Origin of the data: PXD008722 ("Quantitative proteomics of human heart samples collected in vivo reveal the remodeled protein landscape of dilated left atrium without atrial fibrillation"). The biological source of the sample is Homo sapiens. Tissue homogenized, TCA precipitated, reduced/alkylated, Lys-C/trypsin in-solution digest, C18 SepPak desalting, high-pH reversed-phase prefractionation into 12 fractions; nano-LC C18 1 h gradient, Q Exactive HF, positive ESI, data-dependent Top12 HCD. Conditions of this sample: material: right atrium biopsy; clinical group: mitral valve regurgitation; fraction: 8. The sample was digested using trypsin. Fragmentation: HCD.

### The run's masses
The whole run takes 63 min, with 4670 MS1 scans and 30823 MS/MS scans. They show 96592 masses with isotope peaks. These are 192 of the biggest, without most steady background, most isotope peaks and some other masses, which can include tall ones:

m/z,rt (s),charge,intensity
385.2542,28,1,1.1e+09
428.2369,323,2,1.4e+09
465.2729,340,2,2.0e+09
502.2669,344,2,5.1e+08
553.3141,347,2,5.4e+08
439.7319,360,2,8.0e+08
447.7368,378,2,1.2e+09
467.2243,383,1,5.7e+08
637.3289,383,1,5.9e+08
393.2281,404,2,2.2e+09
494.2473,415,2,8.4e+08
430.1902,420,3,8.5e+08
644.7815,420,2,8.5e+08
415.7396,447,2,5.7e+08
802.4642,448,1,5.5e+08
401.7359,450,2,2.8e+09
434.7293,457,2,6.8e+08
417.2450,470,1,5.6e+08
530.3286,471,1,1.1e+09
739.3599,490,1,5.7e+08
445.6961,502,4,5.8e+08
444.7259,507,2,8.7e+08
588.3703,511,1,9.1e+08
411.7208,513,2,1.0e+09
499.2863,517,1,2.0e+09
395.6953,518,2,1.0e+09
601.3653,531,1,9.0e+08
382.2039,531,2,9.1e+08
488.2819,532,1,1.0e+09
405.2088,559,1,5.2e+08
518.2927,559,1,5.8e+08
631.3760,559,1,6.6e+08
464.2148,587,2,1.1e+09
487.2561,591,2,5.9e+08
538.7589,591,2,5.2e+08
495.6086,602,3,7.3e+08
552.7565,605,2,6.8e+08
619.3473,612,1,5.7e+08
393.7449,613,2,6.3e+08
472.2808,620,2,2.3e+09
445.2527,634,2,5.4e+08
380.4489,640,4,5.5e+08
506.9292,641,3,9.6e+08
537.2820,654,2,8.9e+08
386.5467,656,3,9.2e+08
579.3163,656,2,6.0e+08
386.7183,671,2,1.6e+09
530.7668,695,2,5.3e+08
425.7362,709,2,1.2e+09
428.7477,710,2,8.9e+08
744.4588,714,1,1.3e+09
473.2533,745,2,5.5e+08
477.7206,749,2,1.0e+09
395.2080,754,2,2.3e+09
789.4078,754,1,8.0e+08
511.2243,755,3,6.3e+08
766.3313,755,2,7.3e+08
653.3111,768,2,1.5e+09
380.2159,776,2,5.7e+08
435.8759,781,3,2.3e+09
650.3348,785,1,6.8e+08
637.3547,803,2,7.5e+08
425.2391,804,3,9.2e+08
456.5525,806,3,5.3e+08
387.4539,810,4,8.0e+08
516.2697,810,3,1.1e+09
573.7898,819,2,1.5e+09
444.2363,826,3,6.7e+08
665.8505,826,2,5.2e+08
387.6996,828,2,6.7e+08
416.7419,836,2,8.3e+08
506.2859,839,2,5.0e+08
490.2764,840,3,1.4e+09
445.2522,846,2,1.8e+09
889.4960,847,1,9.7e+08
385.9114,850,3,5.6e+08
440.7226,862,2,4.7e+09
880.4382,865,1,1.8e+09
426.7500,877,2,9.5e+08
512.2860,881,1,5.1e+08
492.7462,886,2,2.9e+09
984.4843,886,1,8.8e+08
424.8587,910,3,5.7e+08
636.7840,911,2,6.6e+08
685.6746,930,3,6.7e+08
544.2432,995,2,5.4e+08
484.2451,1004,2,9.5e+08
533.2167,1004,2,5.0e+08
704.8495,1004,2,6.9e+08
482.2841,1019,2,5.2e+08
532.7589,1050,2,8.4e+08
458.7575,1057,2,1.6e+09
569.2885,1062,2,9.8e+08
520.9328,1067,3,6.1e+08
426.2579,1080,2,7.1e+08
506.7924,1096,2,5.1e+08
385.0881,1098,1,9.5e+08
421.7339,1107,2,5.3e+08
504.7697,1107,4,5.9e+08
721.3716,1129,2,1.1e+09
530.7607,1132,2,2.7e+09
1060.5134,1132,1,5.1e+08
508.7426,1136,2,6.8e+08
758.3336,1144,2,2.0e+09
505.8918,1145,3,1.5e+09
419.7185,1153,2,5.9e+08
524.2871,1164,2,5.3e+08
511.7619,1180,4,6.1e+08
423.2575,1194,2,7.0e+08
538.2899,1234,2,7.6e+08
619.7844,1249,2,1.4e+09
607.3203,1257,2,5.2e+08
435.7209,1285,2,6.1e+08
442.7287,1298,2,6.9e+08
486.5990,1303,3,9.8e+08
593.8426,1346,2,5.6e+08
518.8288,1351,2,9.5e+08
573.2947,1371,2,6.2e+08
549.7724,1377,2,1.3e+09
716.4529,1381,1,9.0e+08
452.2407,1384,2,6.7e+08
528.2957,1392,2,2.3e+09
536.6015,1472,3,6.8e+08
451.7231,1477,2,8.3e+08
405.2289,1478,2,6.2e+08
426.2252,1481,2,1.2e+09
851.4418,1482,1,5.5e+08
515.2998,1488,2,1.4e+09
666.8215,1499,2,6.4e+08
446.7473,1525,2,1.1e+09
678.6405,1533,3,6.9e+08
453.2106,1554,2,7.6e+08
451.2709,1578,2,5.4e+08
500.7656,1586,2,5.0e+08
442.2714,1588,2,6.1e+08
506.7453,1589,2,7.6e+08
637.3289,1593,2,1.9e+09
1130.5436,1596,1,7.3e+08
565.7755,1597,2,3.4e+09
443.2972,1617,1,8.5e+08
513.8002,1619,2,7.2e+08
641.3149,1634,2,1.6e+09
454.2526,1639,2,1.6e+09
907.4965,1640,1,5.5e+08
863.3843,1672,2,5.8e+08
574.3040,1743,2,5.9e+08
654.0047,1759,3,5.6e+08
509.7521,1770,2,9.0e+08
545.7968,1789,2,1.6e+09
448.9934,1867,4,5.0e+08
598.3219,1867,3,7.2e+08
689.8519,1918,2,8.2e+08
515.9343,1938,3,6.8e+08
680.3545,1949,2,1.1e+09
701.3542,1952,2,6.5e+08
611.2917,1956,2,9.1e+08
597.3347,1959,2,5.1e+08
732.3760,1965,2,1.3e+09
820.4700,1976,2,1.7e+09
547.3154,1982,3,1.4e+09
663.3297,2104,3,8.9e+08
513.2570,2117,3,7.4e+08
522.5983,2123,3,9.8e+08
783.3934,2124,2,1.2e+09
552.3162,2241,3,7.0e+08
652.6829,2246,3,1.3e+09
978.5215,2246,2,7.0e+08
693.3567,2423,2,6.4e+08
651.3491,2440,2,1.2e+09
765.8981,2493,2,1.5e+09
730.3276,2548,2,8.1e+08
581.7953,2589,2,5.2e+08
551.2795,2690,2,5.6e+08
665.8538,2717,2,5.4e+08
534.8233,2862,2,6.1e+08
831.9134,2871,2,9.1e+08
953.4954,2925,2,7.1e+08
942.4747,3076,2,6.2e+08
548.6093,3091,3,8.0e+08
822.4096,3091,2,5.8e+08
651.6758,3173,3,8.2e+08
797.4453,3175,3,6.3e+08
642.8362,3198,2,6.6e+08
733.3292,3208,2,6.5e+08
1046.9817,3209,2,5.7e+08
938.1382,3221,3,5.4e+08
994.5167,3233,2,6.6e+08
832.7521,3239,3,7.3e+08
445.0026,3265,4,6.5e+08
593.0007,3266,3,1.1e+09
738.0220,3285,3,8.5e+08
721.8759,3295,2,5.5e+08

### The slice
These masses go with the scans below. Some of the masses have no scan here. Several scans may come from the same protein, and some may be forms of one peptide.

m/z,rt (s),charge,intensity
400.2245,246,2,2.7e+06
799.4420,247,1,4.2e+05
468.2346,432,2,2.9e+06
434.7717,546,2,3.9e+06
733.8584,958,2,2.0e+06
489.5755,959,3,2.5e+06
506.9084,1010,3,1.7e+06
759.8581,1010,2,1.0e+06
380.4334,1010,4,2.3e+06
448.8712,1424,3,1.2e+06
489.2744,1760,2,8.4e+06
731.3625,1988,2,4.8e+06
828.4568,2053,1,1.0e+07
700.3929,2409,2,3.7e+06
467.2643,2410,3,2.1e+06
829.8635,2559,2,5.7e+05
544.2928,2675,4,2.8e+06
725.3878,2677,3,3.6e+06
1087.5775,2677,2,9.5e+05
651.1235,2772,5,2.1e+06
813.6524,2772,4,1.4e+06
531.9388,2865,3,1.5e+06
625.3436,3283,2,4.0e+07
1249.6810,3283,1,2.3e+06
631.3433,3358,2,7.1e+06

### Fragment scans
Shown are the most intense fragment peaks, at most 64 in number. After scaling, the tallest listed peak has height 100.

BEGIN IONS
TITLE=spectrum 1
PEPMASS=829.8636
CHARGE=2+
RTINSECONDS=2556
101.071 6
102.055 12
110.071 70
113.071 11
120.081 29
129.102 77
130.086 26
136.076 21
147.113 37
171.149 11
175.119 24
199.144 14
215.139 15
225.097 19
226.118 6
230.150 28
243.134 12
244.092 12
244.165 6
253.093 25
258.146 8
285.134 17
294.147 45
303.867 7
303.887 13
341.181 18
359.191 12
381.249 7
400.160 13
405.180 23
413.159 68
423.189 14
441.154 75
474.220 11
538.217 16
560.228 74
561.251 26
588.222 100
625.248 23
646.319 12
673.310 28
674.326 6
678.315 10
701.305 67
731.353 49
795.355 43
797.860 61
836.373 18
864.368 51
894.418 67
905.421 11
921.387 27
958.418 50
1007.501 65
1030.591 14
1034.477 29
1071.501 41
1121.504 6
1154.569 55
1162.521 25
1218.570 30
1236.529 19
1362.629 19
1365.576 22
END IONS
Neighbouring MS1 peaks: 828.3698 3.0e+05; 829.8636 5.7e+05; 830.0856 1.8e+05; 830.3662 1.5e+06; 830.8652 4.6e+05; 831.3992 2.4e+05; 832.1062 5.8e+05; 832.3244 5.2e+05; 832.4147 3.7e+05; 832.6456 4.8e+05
Peptide matches:
1. GMDHFLYGLSDEM[+15.9949]K (very strong, 99%)
From: Presequence protease, mitochondrial (PITRM1, Q5JRX3)
Marked peaks: b5 588.222 | y1-H2O 129.102 | b4 441.154 | a5 560.228 | imm(H) 110.071 | a4 413.159 | b6 701.305 | y8-CH4SO 894.418 | y9-CH4SO 1007.501 | precursor-CH4SO++ 797.860 | y10-CH4SO 1154.569 | b7 864.368 | y8 958.418 | y7-CH4SO 731.353 | y2 294.147 | y7 795.355 | y9 1071.501 | y1 147.113 | y10 1218.570 | imm(F) 120.081 | b9 1034.477 | y2-CH4SO 230.150 | a6 673.310 | b8 921.387 | y1-NH3 130.086 | b10++ 561.251 | internal DH 253.093 | y5 625.248 | y3-H2O 405.180 | b12 1365.576 | imm(Y) 136.076 | b11 1236.529 | internal DH-CO 225.097 | a7 836.373 | internal HF 285.134 | y4 538.217 | y3 423.189 | internal DHF 400.160 | y3-CH4SO 359.191 | y11-CH4SO++ 646.319 | imm(E) 102.055 | y4-CH4SO 474.220 | y11++ 678.315 | internal GLS 258.146 | b10 1121.504

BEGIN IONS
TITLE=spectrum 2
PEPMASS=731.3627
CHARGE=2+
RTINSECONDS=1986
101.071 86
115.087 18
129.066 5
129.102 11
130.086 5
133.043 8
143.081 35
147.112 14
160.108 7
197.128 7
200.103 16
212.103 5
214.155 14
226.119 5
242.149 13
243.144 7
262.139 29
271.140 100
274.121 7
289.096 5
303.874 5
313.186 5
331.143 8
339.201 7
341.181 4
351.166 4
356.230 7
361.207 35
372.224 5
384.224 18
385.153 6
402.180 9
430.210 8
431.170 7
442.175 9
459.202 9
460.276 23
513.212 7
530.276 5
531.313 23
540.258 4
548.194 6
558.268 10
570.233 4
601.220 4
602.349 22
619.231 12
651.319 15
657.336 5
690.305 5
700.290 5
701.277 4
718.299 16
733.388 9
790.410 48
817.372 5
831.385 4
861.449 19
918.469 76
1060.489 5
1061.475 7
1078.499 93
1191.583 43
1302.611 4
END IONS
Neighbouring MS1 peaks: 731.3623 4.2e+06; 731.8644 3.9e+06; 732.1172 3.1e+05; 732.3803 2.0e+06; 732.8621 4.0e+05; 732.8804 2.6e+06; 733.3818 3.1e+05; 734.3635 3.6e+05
Peptide matches:
1. AAQLC[+57.0215]GAGMAAVVDK (very strong, 99%)
From: Hexokinase-1 (HK1, P19367)
Marked peaks: b3 271.140 | y11 1078.499 | imm(Q) 101.071 | y10 918.469 | y8 790.410 | y12 1191.583 | y3 361.207 | b2 143.081 | y2 262.139 | y4 460.276 | y5 531.313 | y6 602.349 | y9 861.449 | b4 384.224 | a2 115.087 | internal AQ 200.103 | y13-H2O++ 651.319 | y1 147.112 | internal QL-CO 214.155 | internal QL 242.149 | y1-H2O 129.102 | internal QLC[+57.0215] 402.180 | internal QLC[+57.0215]G 459.202 | y7 733.388 | imm(C(cam)) 133.043 | internal LC[+57.0215]G 331.143 | a4 356.230 | y11-NH3 1061.475 | internal LC[+57.0215] 274.121 | a3 243.144 | y1-NH3 130.086 | internal GA 129.066 | internal C[+57.0215]GA 289.096 | internal AQL 313.186 | y11-H2O 1060.489 | y13-NH3 1302.611

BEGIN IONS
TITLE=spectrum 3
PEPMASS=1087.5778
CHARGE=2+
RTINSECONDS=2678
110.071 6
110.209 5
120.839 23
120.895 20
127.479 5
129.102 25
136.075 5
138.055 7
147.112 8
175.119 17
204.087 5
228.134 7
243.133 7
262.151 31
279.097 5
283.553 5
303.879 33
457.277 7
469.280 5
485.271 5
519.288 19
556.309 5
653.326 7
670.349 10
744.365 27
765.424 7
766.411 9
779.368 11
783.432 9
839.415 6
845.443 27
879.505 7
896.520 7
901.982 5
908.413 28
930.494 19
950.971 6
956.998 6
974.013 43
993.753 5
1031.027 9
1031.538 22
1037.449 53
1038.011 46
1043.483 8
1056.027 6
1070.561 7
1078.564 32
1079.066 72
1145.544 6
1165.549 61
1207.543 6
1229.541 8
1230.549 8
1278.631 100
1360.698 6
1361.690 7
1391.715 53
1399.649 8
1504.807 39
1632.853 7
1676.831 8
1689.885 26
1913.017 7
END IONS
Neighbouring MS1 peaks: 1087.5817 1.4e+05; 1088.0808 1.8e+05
Peptide matches:
1. LNSGLGQLILKEEMEKESR (very strong, 99%)
From: Actin-binding LIM protein 1 (ABLIM1, O14639)
Marked peaks: y10 1278.631 | precursor-NH3++ 1079.066 | y9 1165.549 | y8 1037.449 | y11 1391.715 | y17++ 974.013 | y12 1504.807 | precursor-H2O++ 1078.564 | y2 262.151 | y7 908.413 | y14++ 845.443 | y14 1689.885 | y4 519.288 | y16++ 930.494 | y1 175.119 | y6 779.368 | b7 670.349 | b8 783.432 | b8-NH3 766.411 | y18++ 1031.027 | b8-H2O 765.424 | b7-NH3 653.326 | b9 896.520 | b17 1913.017 | b2 228.134 | a5 457.277 | y13 1632.853 | b17++ 956.998 | y15++ 901.982 | b5 485.271

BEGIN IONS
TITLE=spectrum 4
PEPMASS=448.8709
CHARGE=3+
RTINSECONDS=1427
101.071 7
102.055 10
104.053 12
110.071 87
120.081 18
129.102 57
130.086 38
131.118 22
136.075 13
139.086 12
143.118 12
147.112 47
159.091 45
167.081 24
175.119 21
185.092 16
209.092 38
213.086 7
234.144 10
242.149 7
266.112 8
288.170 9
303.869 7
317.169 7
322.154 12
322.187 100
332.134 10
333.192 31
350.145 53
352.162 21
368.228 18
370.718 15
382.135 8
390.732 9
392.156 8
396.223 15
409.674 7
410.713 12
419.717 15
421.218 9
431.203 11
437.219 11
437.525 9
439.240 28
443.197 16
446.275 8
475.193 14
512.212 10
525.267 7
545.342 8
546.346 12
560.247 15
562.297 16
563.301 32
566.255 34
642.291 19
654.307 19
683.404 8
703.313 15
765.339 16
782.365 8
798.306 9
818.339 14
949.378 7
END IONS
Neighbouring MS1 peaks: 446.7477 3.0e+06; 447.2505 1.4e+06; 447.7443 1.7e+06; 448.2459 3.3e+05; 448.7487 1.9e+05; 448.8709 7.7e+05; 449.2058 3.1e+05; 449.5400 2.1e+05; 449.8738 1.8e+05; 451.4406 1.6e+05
Peptide matches:
1. KN[-17.0265]GLMDHEDFR (moderate, 75%)
From: Alpha-actinin-2 (ACTN2, P35609), if the peptide is right
Marked peaks: y2 322.187 | imm(H) 110.071 | b2-NH3 209.092 | y4 566.255 | y1 175.119 | y5++ 352.162 | b6 642.291 | a4 368.228 | imm(F) 120.081 | precursor-NH3+++ 443.197 | y5 703.313 | y9++ 560.247 | b4 396.223 | y6 818.339 | y7++ 475.193 | imm(M) 104.053 | imm(E) 102.055 | b9++ 512.212 | b3-NH3 266.112 | internal DHE 382.135 | y7 949.378 | y6++ 409.674

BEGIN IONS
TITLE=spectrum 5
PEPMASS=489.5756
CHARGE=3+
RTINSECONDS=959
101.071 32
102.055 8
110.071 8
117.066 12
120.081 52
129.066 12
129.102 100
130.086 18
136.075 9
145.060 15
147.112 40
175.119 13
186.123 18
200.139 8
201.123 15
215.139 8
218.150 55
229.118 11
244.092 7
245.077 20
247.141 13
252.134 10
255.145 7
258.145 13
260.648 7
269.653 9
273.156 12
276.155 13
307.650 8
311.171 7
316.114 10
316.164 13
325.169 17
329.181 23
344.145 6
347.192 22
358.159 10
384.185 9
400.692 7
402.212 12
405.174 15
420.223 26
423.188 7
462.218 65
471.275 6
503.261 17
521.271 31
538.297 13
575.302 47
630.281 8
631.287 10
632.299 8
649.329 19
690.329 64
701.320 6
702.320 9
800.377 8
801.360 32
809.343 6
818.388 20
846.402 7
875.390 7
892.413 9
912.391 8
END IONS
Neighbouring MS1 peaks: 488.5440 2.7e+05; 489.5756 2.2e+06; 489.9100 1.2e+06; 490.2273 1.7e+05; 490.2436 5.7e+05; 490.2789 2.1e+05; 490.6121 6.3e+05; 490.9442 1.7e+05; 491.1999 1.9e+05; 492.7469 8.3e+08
Peptide matches:
1. SGKFTQQDIDEAK (very strong, 99%)
From: Presequence protease, mitochondrial (PITRM1, Q5JRX3)
Marked peaks: y1-H2O 129.102 | y4 462.218 | y6 690.329 | y2 218.150 | imm(F) 120.081 | y5 575.302 | y1 147.112 | y7-NH3 801.360 | imm(Q) 101.071 | b5 521.271 | b4 420.223 | y3-H2O 329.181 | y3 347.192 | y7 818.388 | internal DE 245.077 | b6 649.329 | y1-NH3 130.086 | internal GK 186.123 | b6++ 325.169 | y2-NH3 201.123 | b2 145.060 | b6-H2O++ 316.164 | b4-H2O 402.212 | b3 273.156 | a2 117.066 | internal DI 229.118 | internal DEA 316.114 | b5-H2O++ 252.134 | internal IDE 358.159 | b8 892.413 | y7-H2O 800.377 | b6-NH3 632.299 | imm(E) 102.055 | y2-H2O 200.139 | internal QD 244.092 | b3-H2O 255.145 | b8-NH3 875.390 | y7-H2O++ 400.692 | internal DID 344.145

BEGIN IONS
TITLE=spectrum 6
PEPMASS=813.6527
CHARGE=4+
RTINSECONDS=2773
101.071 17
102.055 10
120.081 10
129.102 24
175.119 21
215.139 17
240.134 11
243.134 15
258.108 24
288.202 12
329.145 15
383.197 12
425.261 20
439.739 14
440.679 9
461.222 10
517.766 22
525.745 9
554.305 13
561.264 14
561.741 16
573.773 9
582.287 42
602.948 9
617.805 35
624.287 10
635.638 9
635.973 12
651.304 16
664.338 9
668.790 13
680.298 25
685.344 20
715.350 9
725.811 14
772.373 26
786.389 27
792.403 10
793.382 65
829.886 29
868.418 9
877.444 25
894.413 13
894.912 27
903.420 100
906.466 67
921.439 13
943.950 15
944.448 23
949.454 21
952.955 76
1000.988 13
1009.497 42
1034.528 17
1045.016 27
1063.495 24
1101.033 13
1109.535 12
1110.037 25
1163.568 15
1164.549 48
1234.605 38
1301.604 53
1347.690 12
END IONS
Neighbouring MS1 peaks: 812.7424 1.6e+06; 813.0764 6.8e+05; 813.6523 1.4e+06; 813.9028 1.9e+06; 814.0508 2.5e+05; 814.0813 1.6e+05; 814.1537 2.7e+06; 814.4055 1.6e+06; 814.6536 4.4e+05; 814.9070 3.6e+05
Peptide matches:
1. LEGDHQLIQEALVFDNKHTNYTMEHIR (very strong, 99%)
From: Alpha-actinin-2 (ACTN2, P35609)
Marked peaks: y14++ 903.420 | y15++ 952.955 | b8 906.466 | b7 793.382 | y10 1301.604 | y9 1164.549 | y16++ 1009.497 | b10++ 582.287 | b11 1234.605 | b11++ 617.805 | y13++ 829.886 | y17++ 1045.016 | y6 786.389 | y14-NH3++ 894.912 | y12++ 772.373 | y18++ isotope 1110.037 | b6 680.298 | y8 1063.495 | internal QE 258.108 | y15-NH3++ 944.448 | b9++ 517.766 | y1 175.119 | y7 949.454 | y5 685.344 | y3 425.261 | b9 1034.528 | a2 215.139 | imm(Q) 101.071 | y10++ 651.304 | internal QEA 329.145 | b10 1163.568 | b2 243.134 | y15-H2O++ 943.950 | y16-NH3++ 1000.988 | y18-NH3++ 1101.033 | y14-H2O++ 894.413 | y4 554.305 | y15+++ isotope 635.973 | y18++ 1109.535 | y2 288.202 | b12 1347.690 | imm(F) 120.081 | imm(E) 102.055 | y15+++ 635.638 | b10-NH3++ 573.773 | y11++ 715.350

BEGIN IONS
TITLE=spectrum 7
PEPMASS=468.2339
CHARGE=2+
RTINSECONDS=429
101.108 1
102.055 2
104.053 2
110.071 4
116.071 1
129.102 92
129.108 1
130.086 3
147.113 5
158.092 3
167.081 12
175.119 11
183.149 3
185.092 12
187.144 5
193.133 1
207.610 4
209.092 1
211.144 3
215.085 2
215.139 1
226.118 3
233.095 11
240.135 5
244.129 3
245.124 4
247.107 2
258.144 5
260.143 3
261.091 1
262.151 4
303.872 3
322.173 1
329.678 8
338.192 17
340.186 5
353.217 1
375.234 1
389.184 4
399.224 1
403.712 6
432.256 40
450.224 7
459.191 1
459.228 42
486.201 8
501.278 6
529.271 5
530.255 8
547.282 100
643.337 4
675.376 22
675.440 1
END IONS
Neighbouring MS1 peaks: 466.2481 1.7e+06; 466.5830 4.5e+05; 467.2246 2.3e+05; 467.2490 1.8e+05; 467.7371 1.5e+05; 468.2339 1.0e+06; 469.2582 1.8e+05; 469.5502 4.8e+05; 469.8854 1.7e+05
Peptide matches:
1. EMKN[+0.9840]GLSR (very strong, 99%)
From: Hexokinase-1 (HK1, P19367)
Marked peaks: y5 547.282 | precursor-H2O++ 459.228 | y4 432.256 | y6 675.376 | y6++ 338.192 | a2 233.095 | y1 175.119 | y5-NH3 530.255 | y6-NH3++ 329.678 | b4-H2O 486.201 | y7++ 403.712 | y5-H2O 529.271 | internal GLS 258.144 | internal GLS-H2O 240.135 | y2 262.151 | b3 389.184 | y2-NH3 245.124 | y1-NH3 158.092 | internal KN[+0.9840] 244.129 | internal MK 260.143 | a1 102.055 | imm(M) 104.053 | y3 375.234 | b2 261.091 | imm(K) 101.108

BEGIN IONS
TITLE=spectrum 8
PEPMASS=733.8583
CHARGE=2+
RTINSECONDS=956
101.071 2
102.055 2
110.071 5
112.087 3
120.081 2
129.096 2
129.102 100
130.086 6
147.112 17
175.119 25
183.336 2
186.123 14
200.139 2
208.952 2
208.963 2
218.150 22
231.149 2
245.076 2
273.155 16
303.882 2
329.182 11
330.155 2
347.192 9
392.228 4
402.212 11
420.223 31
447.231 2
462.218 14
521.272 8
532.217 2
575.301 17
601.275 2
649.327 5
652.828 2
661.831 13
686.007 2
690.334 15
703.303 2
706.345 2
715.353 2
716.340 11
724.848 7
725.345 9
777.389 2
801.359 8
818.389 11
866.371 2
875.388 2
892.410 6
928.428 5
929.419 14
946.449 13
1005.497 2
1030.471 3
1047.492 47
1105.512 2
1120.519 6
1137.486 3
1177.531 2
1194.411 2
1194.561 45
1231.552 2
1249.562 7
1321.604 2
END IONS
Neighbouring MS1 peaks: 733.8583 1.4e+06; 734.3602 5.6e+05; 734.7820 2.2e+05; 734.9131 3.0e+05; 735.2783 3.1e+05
The same neutral mass as scan 5, at another charge and at about the same time. The peaks in common include that scan's b8, y1, y2, y3, y4, y5, y6 and y7.
Peptide matches:
1. SGKFTQQDIDEAK (very strong, 99%)
From: Presequence protease, mitochondrial (PITRM1, Q5JRX3)
Marked peaks: y1-H2O 129.102 | y9 1047.492 | y10 1194.561 | b4 420.223 | y2 218.150 | y1 147.112 | y5 575.301 | b3 273.155 | y6 690.334 | y8-NH3 929.419 | y4 462.218 | internal GK 186.123 | y8 946.449 | y11++ 661.831 | b4-H2O 402.212 | y7 818.389 | y3-H2O 329.182 | y3 347.192 | precursor-NH3++ 725.345 | y7-NH3 801.359 | b5 521.272 | b11 1249.562 | precursor-H2O++ 724.848 | b10 1120.519 | b8 892.410 | y1-NH3 130.086 | b6 649.327 | y8-H2O 928.428 | a4 392.228 | y9-NH3 1030.471 | internal DE 245.076 | imm(E) 102.055 | b11-H2O 1231.552 | b9 1005.497 | imm(F) 120.081 | y11-H2O++ 652.828 | y2-H2O 200.139 | imm(Q) 101.071 | y10-NH3 1177.531 | b8-NH3 875.388 | b7 777.389

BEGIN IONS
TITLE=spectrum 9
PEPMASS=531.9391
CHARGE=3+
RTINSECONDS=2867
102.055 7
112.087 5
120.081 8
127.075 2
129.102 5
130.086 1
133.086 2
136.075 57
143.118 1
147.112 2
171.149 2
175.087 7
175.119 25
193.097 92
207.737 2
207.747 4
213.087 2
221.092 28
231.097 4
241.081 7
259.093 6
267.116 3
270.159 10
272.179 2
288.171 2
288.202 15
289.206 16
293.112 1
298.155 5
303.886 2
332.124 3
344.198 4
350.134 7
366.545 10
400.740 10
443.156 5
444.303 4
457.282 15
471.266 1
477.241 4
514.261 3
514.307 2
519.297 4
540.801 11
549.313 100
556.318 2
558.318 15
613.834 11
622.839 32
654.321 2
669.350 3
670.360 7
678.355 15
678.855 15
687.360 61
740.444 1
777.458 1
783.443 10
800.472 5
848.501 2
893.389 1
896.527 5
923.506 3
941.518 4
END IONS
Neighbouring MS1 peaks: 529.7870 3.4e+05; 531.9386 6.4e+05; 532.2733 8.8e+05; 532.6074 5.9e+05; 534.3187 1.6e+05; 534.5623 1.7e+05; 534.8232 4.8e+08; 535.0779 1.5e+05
Peptide matches:
1. GYEEW[+15.9949]LLNEIRR (strong, 90%)
From: Alpha-actinin-2 (ACTN2, P35609) (or a close relative)
Marked peaks: y8-H2O++ 549.313 | a2 193.097 | y10++ 687.360 | imm(Y) 136.075 | y9++ 622.839 | b2 221.092 | y1 175.119 | y10-H2O++ isotope 678.855 | y7++ 457.282 | y10-H2O++ 678.355 | y8++ 558.318 | y9-H2O++ 613.834 | y6++ 400.740 | y6-NH3 783.443 | y5-NH3 670.360 | imm(E) 102.055 | b3 350.134 | internal EE-H2O 241.081 | internal EE 259.093 | imm(R-NH3) 112.087 | y6 800.472 | y7-NH3 896.527 | y3 444.303 | internal EE-CO 231.097 | y5++ 344.198 | b3-H2O 332.124 | y4-NH3 556.318 | internal YE 293.112

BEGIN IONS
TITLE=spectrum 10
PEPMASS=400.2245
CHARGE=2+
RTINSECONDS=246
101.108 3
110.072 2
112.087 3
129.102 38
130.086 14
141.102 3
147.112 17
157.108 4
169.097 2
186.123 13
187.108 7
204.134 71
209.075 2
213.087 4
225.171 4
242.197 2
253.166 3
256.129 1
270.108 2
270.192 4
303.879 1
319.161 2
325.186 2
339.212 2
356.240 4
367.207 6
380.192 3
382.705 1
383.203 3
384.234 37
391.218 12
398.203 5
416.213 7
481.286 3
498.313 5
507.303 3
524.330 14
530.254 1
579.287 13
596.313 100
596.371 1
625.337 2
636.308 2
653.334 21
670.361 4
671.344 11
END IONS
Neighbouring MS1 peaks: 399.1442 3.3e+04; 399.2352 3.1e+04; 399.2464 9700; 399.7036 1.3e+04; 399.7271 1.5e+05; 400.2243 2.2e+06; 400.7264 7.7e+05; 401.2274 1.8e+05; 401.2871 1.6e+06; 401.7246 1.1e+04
Peptide matches:
1. RLNPDGK (very strong, 99%)
From: DnaJ homolog subfamily B member 1 (DNAJB1, P25685)
Marked peaks: b5 596.313 | y2 204.134 | y1-H2O 129.102 | b3 384.234 | b6 653.334 | y1 147.112 | y1-NH3 130.086 | b5-NH3 579.287 | y2-H2O 186.123 | precursor-H2O++ 391.218 | y4 416.213 | y2-NH3 187.108 | b3-NH3 367.207 | y4-H2O 398.203 | a3 356.240 | internal PD 213.087 | b2 270.192 | b4 481.286 | imm(R-NH3) 112.087 | imm(K) 101.108 | b2-NH3 253.166 | b6-NH3 636.308 | y3 319.161 | a6 625.337 | internal PDG 270.108 | a2 242.197 | internal LNP 325.186 | y5 530.254

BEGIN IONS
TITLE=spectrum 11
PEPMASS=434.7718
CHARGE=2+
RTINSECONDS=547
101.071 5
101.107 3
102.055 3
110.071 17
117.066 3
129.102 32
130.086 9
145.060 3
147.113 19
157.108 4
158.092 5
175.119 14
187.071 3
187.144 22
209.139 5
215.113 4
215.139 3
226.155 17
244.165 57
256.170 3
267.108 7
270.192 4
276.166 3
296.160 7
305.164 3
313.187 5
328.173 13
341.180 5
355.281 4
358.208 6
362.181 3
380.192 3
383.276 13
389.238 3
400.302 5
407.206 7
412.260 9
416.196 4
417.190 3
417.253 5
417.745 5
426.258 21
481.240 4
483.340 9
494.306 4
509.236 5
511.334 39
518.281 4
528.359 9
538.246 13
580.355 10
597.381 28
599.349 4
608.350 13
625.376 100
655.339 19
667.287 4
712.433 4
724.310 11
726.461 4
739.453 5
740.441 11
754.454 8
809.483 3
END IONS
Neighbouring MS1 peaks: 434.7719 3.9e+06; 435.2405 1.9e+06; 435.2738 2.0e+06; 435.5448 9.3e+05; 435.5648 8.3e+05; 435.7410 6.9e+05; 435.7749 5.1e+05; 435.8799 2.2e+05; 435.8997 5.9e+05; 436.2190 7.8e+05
Peptide matches:
1. RLLQNPK (very strong, 99%)
From: Vacuolar protein sorting-associated protein 45 (VPS45, Q9NRW7) (or a close relative)
Marked peaks: b5 625.376 | y2 244.165 | b4 511.334 | y1-H2O 129.102 | a5 597.381 | precursor-NH3++ 426.258 | y1 147.113 | y2-H2O 226.155 | b5-NH3 608.350 | b3 383.276 | a4 483.340 | y1-NH3 130.086 | y3 358.208 | imm(Q) 101.071 | y3-NH3 341.180 | y6 712.433 | b4-NH3 494.306 | b2 270.192 | y5 599.349 | a3 355.281 | b4++ 256.170 | imm(K) 101.107
Probably mixed in: GSGEMMTR/2 at m/z 434.69, with b2 145.060 | y1 175.119 | y2 276.166 | y3 407.206 | y4 538.246 | y5 667.287 | y6 724.310

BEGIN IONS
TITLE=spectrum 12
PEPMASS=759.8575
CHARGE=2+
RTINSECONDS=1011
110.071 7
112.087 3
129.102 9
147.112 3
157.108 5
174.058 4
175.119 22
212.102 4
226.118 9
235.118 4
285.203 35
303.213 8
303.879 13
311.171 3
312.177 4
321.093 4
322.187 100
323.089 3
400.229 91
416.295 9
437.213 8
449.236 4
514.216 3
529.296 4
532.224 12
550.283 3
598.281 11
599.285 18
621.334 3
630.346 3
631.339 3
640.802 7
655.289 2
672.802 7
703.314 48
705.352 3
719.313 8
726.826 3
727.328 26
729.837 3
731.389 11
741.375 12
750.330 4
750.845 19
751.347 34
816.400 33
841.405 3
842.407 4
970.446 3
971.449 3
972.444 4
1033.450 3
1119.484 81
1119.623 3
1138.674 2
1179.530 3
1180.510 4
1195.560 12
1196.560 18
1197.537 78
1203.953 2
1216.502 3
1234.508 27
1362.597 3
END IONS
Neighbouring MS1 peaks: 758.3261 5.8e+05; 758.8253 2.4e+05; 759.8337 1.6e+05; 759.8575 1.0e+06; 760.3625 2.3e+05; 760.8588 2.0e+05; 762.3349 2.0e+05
Peptide matches:
1. RKN[+0.9840]GLMDHEDFR (very strong, 99%)
From: Alpha-actinin-2 (ACTN2, P35609)
Marked peaks: y2 322.187 | b3 400.229 | y9 1119.484 | b10 1197.537 | y5 703.314 | b2 285.203 | precursor-NH3++ 751.347 | b7 816.400 | y10 1234.508 | y1 175.119 | precursor-H2O++ 750.845 | y3 437.213 | b11++ 672.802 | imm(H) 110.071 | y1-H2O 157.108 | b10-NH3 1180.510 | y10-H2O 1216.502 | y11 1362.597 | imm(R-NH3) 112.087

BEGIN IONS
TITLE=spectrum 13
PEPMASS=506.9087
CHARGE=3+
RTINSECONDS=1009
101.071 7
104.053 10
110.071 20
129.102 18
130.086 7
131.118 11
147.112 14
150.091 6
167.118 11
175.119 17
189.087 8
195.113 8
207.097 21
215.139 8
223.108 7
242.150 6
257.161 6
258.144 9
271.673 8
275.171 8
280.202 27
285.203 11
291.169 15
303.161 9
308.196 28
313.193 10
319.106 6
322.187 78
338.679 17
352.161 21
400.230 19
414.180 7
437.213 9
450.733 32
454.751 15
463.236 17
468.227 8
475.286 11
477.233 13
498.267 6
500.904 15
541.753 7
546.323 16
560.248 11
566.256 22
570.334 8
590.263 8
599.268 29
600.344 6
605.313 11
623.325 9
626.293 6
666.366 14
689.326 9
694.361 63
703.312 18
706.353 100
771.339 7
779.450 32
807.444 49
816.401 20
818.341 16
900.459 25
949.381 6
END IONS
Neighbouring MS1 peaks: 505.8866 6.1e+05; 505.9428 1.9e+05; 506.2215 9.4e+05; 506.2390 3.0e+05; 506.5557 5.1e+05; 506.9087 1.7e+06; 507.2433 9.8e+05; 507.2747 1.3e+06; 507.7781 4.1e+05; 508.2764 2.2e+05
The same neutral mass as scan 12, in a different charge state and at about the same time. Recurring here: scan 12's b2, b3, b7, y1, y2, y3 and y5.
Peptide matches:
1. RKN[+0.9840]GLMDHEDFR (very strong, 99%)
From: Alpha-actinin-2 (ACTN2, P35609)
Marked peaks: y2 322.187 | b10++ 599.268 | y4 566.256 | y5++ 352.161 | b7 816.401 | imm(H) 110.071 | b3 400.230 | y5 703.312 | y1 175.119 | y6 818.341 | precursor-H2O+++ 500.904 | b8++ 477.233 | b2 285.203 | y9++ 560.248 | imm(M) 104.053 | y3 437.213 | b10-H2O++ 590.263 | b8-H2O++ 468.227 | b5 570.334 | b9++ 541.753 | y7 949.381

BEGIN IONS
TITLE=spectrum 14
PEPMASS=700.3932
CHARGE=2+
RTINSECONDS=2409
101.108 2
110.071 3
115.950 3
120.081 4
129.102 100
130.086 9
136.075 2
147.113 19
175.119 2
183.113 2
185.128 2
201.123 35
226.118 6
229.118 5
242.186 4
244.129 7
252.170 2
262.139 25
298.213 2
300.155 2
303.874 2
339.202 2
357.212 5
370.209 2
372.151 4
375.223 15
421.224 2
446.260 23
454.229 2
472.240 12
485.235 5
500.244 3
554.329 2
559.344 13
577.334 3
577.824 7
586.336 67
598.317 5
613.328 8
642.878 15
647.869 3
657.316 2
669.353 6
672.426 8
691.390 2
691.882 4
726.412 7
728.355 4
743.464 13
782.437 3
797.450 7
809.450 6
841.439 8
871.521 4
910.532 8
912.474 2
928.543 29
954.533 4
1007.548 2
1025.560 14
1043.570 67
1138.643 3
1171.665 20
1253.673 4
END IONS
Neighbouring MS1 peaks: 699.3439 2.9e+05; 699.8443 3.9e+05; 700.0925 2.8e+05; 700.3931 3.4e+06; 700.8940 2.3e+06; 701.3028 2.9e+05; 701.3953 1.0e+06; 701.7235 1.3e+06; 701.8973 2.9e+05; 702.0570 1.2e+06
Peptide matches:
1. DIKN[+0.9840]GQALLALDK (very strong, 99%)
From: Actin-binding LIM protein 1 (ABLIM1, O14639)
Marked peaks: y1-H2O 129.102 | y11++ 586.336 | y10 1043.570 | a2 201.123 | y9 928.543 | y2 262.139 | y4 446.260 | y11 1171.665 | y1 147.113 | y12++ 642.878 | y3 375.223 | b10 1025.560 | y5 559.344 | y7 743.464 | b4 472.240 | y1-NH3 130.086 | y6 672.426 | b8 841.439 | y9-H2O 910.532 | y11-NH3++ 577.824 | y2-H2O 244.129 | b2 229.118 | b3 357.212 | precursor-NH3++ 691.882 | b7 728.355 | y8 871.521 | internal IK 242.186 | internal N[+0.9840]GQA 372.151 | b12 1253.673 | b11 1138.643 | y11-H2O++ 577.334 | precursor-H2O++ 691.390 | b4-H2O 454.229 | internal AL 185.128 | b6 657.316 | internal ALD 300.155 | b3-H2O 339.202 | internal ALL 298.213 | b8++ 421.224 | b10-H2O 1007.548 | internal GQAL 370.209 | imm(K) 101.108

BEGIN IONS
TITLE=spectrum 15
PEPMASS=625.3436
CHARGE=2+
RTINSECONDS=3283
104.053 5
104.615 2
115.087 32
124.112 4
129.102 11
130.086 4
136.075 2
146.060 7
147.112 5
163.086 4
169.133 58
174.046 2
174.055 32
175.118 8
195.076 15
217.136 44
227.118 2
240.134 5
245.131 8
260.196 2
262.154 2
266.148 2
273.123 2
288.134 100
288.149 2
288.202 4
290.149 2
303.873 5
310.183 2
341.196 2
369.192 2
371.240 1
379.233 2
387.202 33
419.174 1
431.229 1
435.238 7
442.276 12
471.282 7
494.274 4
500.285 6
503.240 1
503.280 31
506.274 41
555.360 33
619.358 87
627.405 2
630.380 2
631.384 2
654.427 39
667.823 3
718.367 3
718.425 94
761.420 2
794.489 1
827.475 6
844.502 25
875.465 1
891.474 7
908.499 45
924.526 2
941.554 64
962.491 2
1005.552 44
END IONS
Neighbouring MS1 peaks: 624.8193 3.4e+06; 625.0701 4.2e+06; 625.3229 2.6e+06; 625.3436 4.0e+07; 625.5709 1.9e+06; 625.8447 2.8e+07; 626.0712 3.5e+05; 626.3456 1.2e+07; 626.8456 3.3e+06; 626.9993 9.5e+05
Peptide matches:
1. LMPW[+3.9949]VLAM[+15.9949]IR (strong, 90%)
From: Glutathione S-transferase theta-1 (GSTT1, P30711)
Marked peaks: internal PW[+3.9949] 288.134 | y6 718.425 | y5 619.358 | y8-CH4SO 941.554 | y7 908.499 | y8 1005.552 | a2 217.136 | y4 506.274 | y6-CH4SO 654.427 | y5-CH4SO 555.360 | internal PW[+3.9949]V 387.202 | y8++ 503.280 | y7-CH4SO 844.502 | y4-CH4SO 442.276 | b2 245.131 | y1 175.118 | y3 435.238 | y7-NH3 891.474 | y8-CH4SO++ 471.282 | internal PW[+3.9949]VL 500.285 | imm(M) 104.053 | y2 288.202 | b2-H2O 227.118 | internal W[+3.9949]V-CO 262.154 | internal W[+3.9949]V 290.149 | y5++ 310.183 | internal MPW[+3.9949] 419.174 | y3-CH4SO 371.240 | internal VLAM[+15.9949] 431.229

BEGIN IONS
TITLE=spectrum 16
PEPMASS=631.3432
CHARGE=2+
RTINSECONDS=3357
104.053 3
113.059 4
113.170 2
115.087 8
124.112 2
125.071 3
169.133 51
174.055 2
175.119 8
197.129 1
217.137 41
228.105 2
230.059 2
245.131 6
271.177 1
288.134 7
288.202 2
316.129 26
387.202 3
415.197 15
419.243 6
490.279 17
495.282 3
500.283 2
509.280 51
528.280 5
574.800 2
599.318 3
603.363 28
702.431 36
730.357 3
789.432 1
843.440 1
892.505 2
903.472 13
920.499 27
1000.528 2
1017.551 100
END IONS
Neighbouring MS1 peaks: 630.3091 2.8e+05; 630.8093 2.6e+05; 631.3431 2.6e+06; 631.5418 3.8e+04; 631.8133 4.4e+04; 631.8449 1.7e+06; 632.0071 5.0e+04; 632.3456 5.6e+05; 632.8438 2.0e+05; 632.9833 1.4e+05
Compared with scan 15, the neutral mass is about 12.00 Da heavier. Recurring here: that scan's b2, y1 and y2. Moved by the same mass, divided by the ion's charge: that scan's y7 to 920.499, y8 to 1017.551, y8++ to 509.280.
Peptide matches:
1. LMPW[+31.9898]VLAMIR (strong, 90%)
From: Glutathione S-transferase theta-1 (GSTT1, P30711)
Marked peaks: y8 1017.551 | y8++ 509.280 | a2 217.137 | y6 702.431 | y5 603.363 | y7 920.499 | internal PW[+31.9898] 316.129 | y4 490.279 | internal PW[+31.9898]V 415.197 | y7-NH3 903.472 | y1 175.119 | internal PW[+31.9898]-CO 288.134 | b2 245.131 | y3 419.243 | internal PW[+31.9898]VL 528.280 | internal PW[+31.9898]VLA 599.318 | internal PW[+31.9898]VLAM 730.357 | imm(M) 104.053 | y2 288.202 | y8-NH3 1000.528 | y9++ 574.800 | y2-NH3 271.177 | b7 843.440

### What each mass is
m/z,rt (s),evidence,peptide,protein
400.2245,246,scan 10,RLNPDGK,DNAJB1
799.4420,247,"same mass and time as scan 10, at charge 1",RLNPDGK,DNAJB1
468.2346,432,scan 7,EMKN[+0.9840]GLSR,HK1
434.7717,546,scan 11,RLLQNPK,VPS45 (or a close relative)
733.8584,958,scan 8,SGKFTQQDIDEAK,PITRM1
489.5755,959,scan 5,SGKFTQQDIDEAK,PITRM1
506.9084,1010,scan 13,RKN[+0.9840]GLMDHEDFR,ACTN2
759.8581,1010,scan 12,RKN[+0.9840]GLMDHEDFR,ACTN2
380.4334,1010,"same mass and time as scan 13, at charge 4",RKN[+0.9840]GLMDHEDFR,ACTN2
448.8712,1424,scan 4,KN[-17.0265]GLMDHEDFR (uncertain),"ACTN2, if the peptide is right"
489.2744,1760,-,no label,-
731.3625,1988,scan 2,AAQLC[+57.0215]GAGMAAVVDK,HK1
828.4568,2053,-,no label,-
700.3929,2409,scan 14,DIKN[+0.9840]GQALLALDK,ABLIM1
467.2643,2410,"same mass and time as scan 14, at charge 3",DIKN[+0.9840]GQALLALDK,ABLIM1
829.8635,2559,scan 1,GMDHFLYGLSDEM[+15.9949]K,PITRM1
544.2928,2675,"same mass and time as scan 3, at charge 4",LNSGLGQLILKEEMEKESR,ABLIM1
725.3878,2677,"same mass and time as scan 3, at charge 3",LNSGLGQLILKEEMEKESR,ABLIM1
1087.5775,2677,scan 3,LNSGLGQLILKEEMEKESR,ABLIM1
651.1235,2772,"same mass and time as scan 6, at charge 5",LEGDHQLIQEALVFDNKHTNYTMEHIR,ACTN2
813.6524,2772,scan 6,LEGDHQLIQEALVFDNKHTNYTMEHIR,ACTN2
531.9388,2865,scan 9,GYEEW[+15.9949]LLNEIRR,ACTN2 (or a close relative)
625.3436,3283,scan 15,LMPW[+3.9949]VLAM[+15.9949]IR,GSTT1
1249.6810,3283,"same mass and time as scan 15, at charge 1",LMPW[+3.9949]VLAM[+15.9949]IR,GSTT1
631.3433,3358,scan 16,LMPW[+31.9898]VLAMIR,GSTT1

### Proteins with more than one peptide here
- Scans 1, 5 and 8: 2 peptides of Presequence protease, mitochondrial (PITRM1, Q5JRX3). These scans cover residues 944-956 and 973-986 of its 1037 residues.
- Scans 2 and 7: 2 peptides of Hexokinase-1 (HK1, P19367). These scans cover residues 46-53 and 830-844 of its 917 residues.
- Scans 3 and 14: 2 peptides of Actin-binding LIM protein 1 (ABLIM1, O14639). These scans cover residues 232-244 and 610-628 of its 778 residues.
- Scans 6, 9, 12 and 13: 3 peptides of Alpha-actinin-2 (ACTN2, P35609). These scans cover residues 384-395, 695-721 and 768-779 of its 894 residues. 1 of the peptides could also come from a close relative. Scan 4 may belong here too.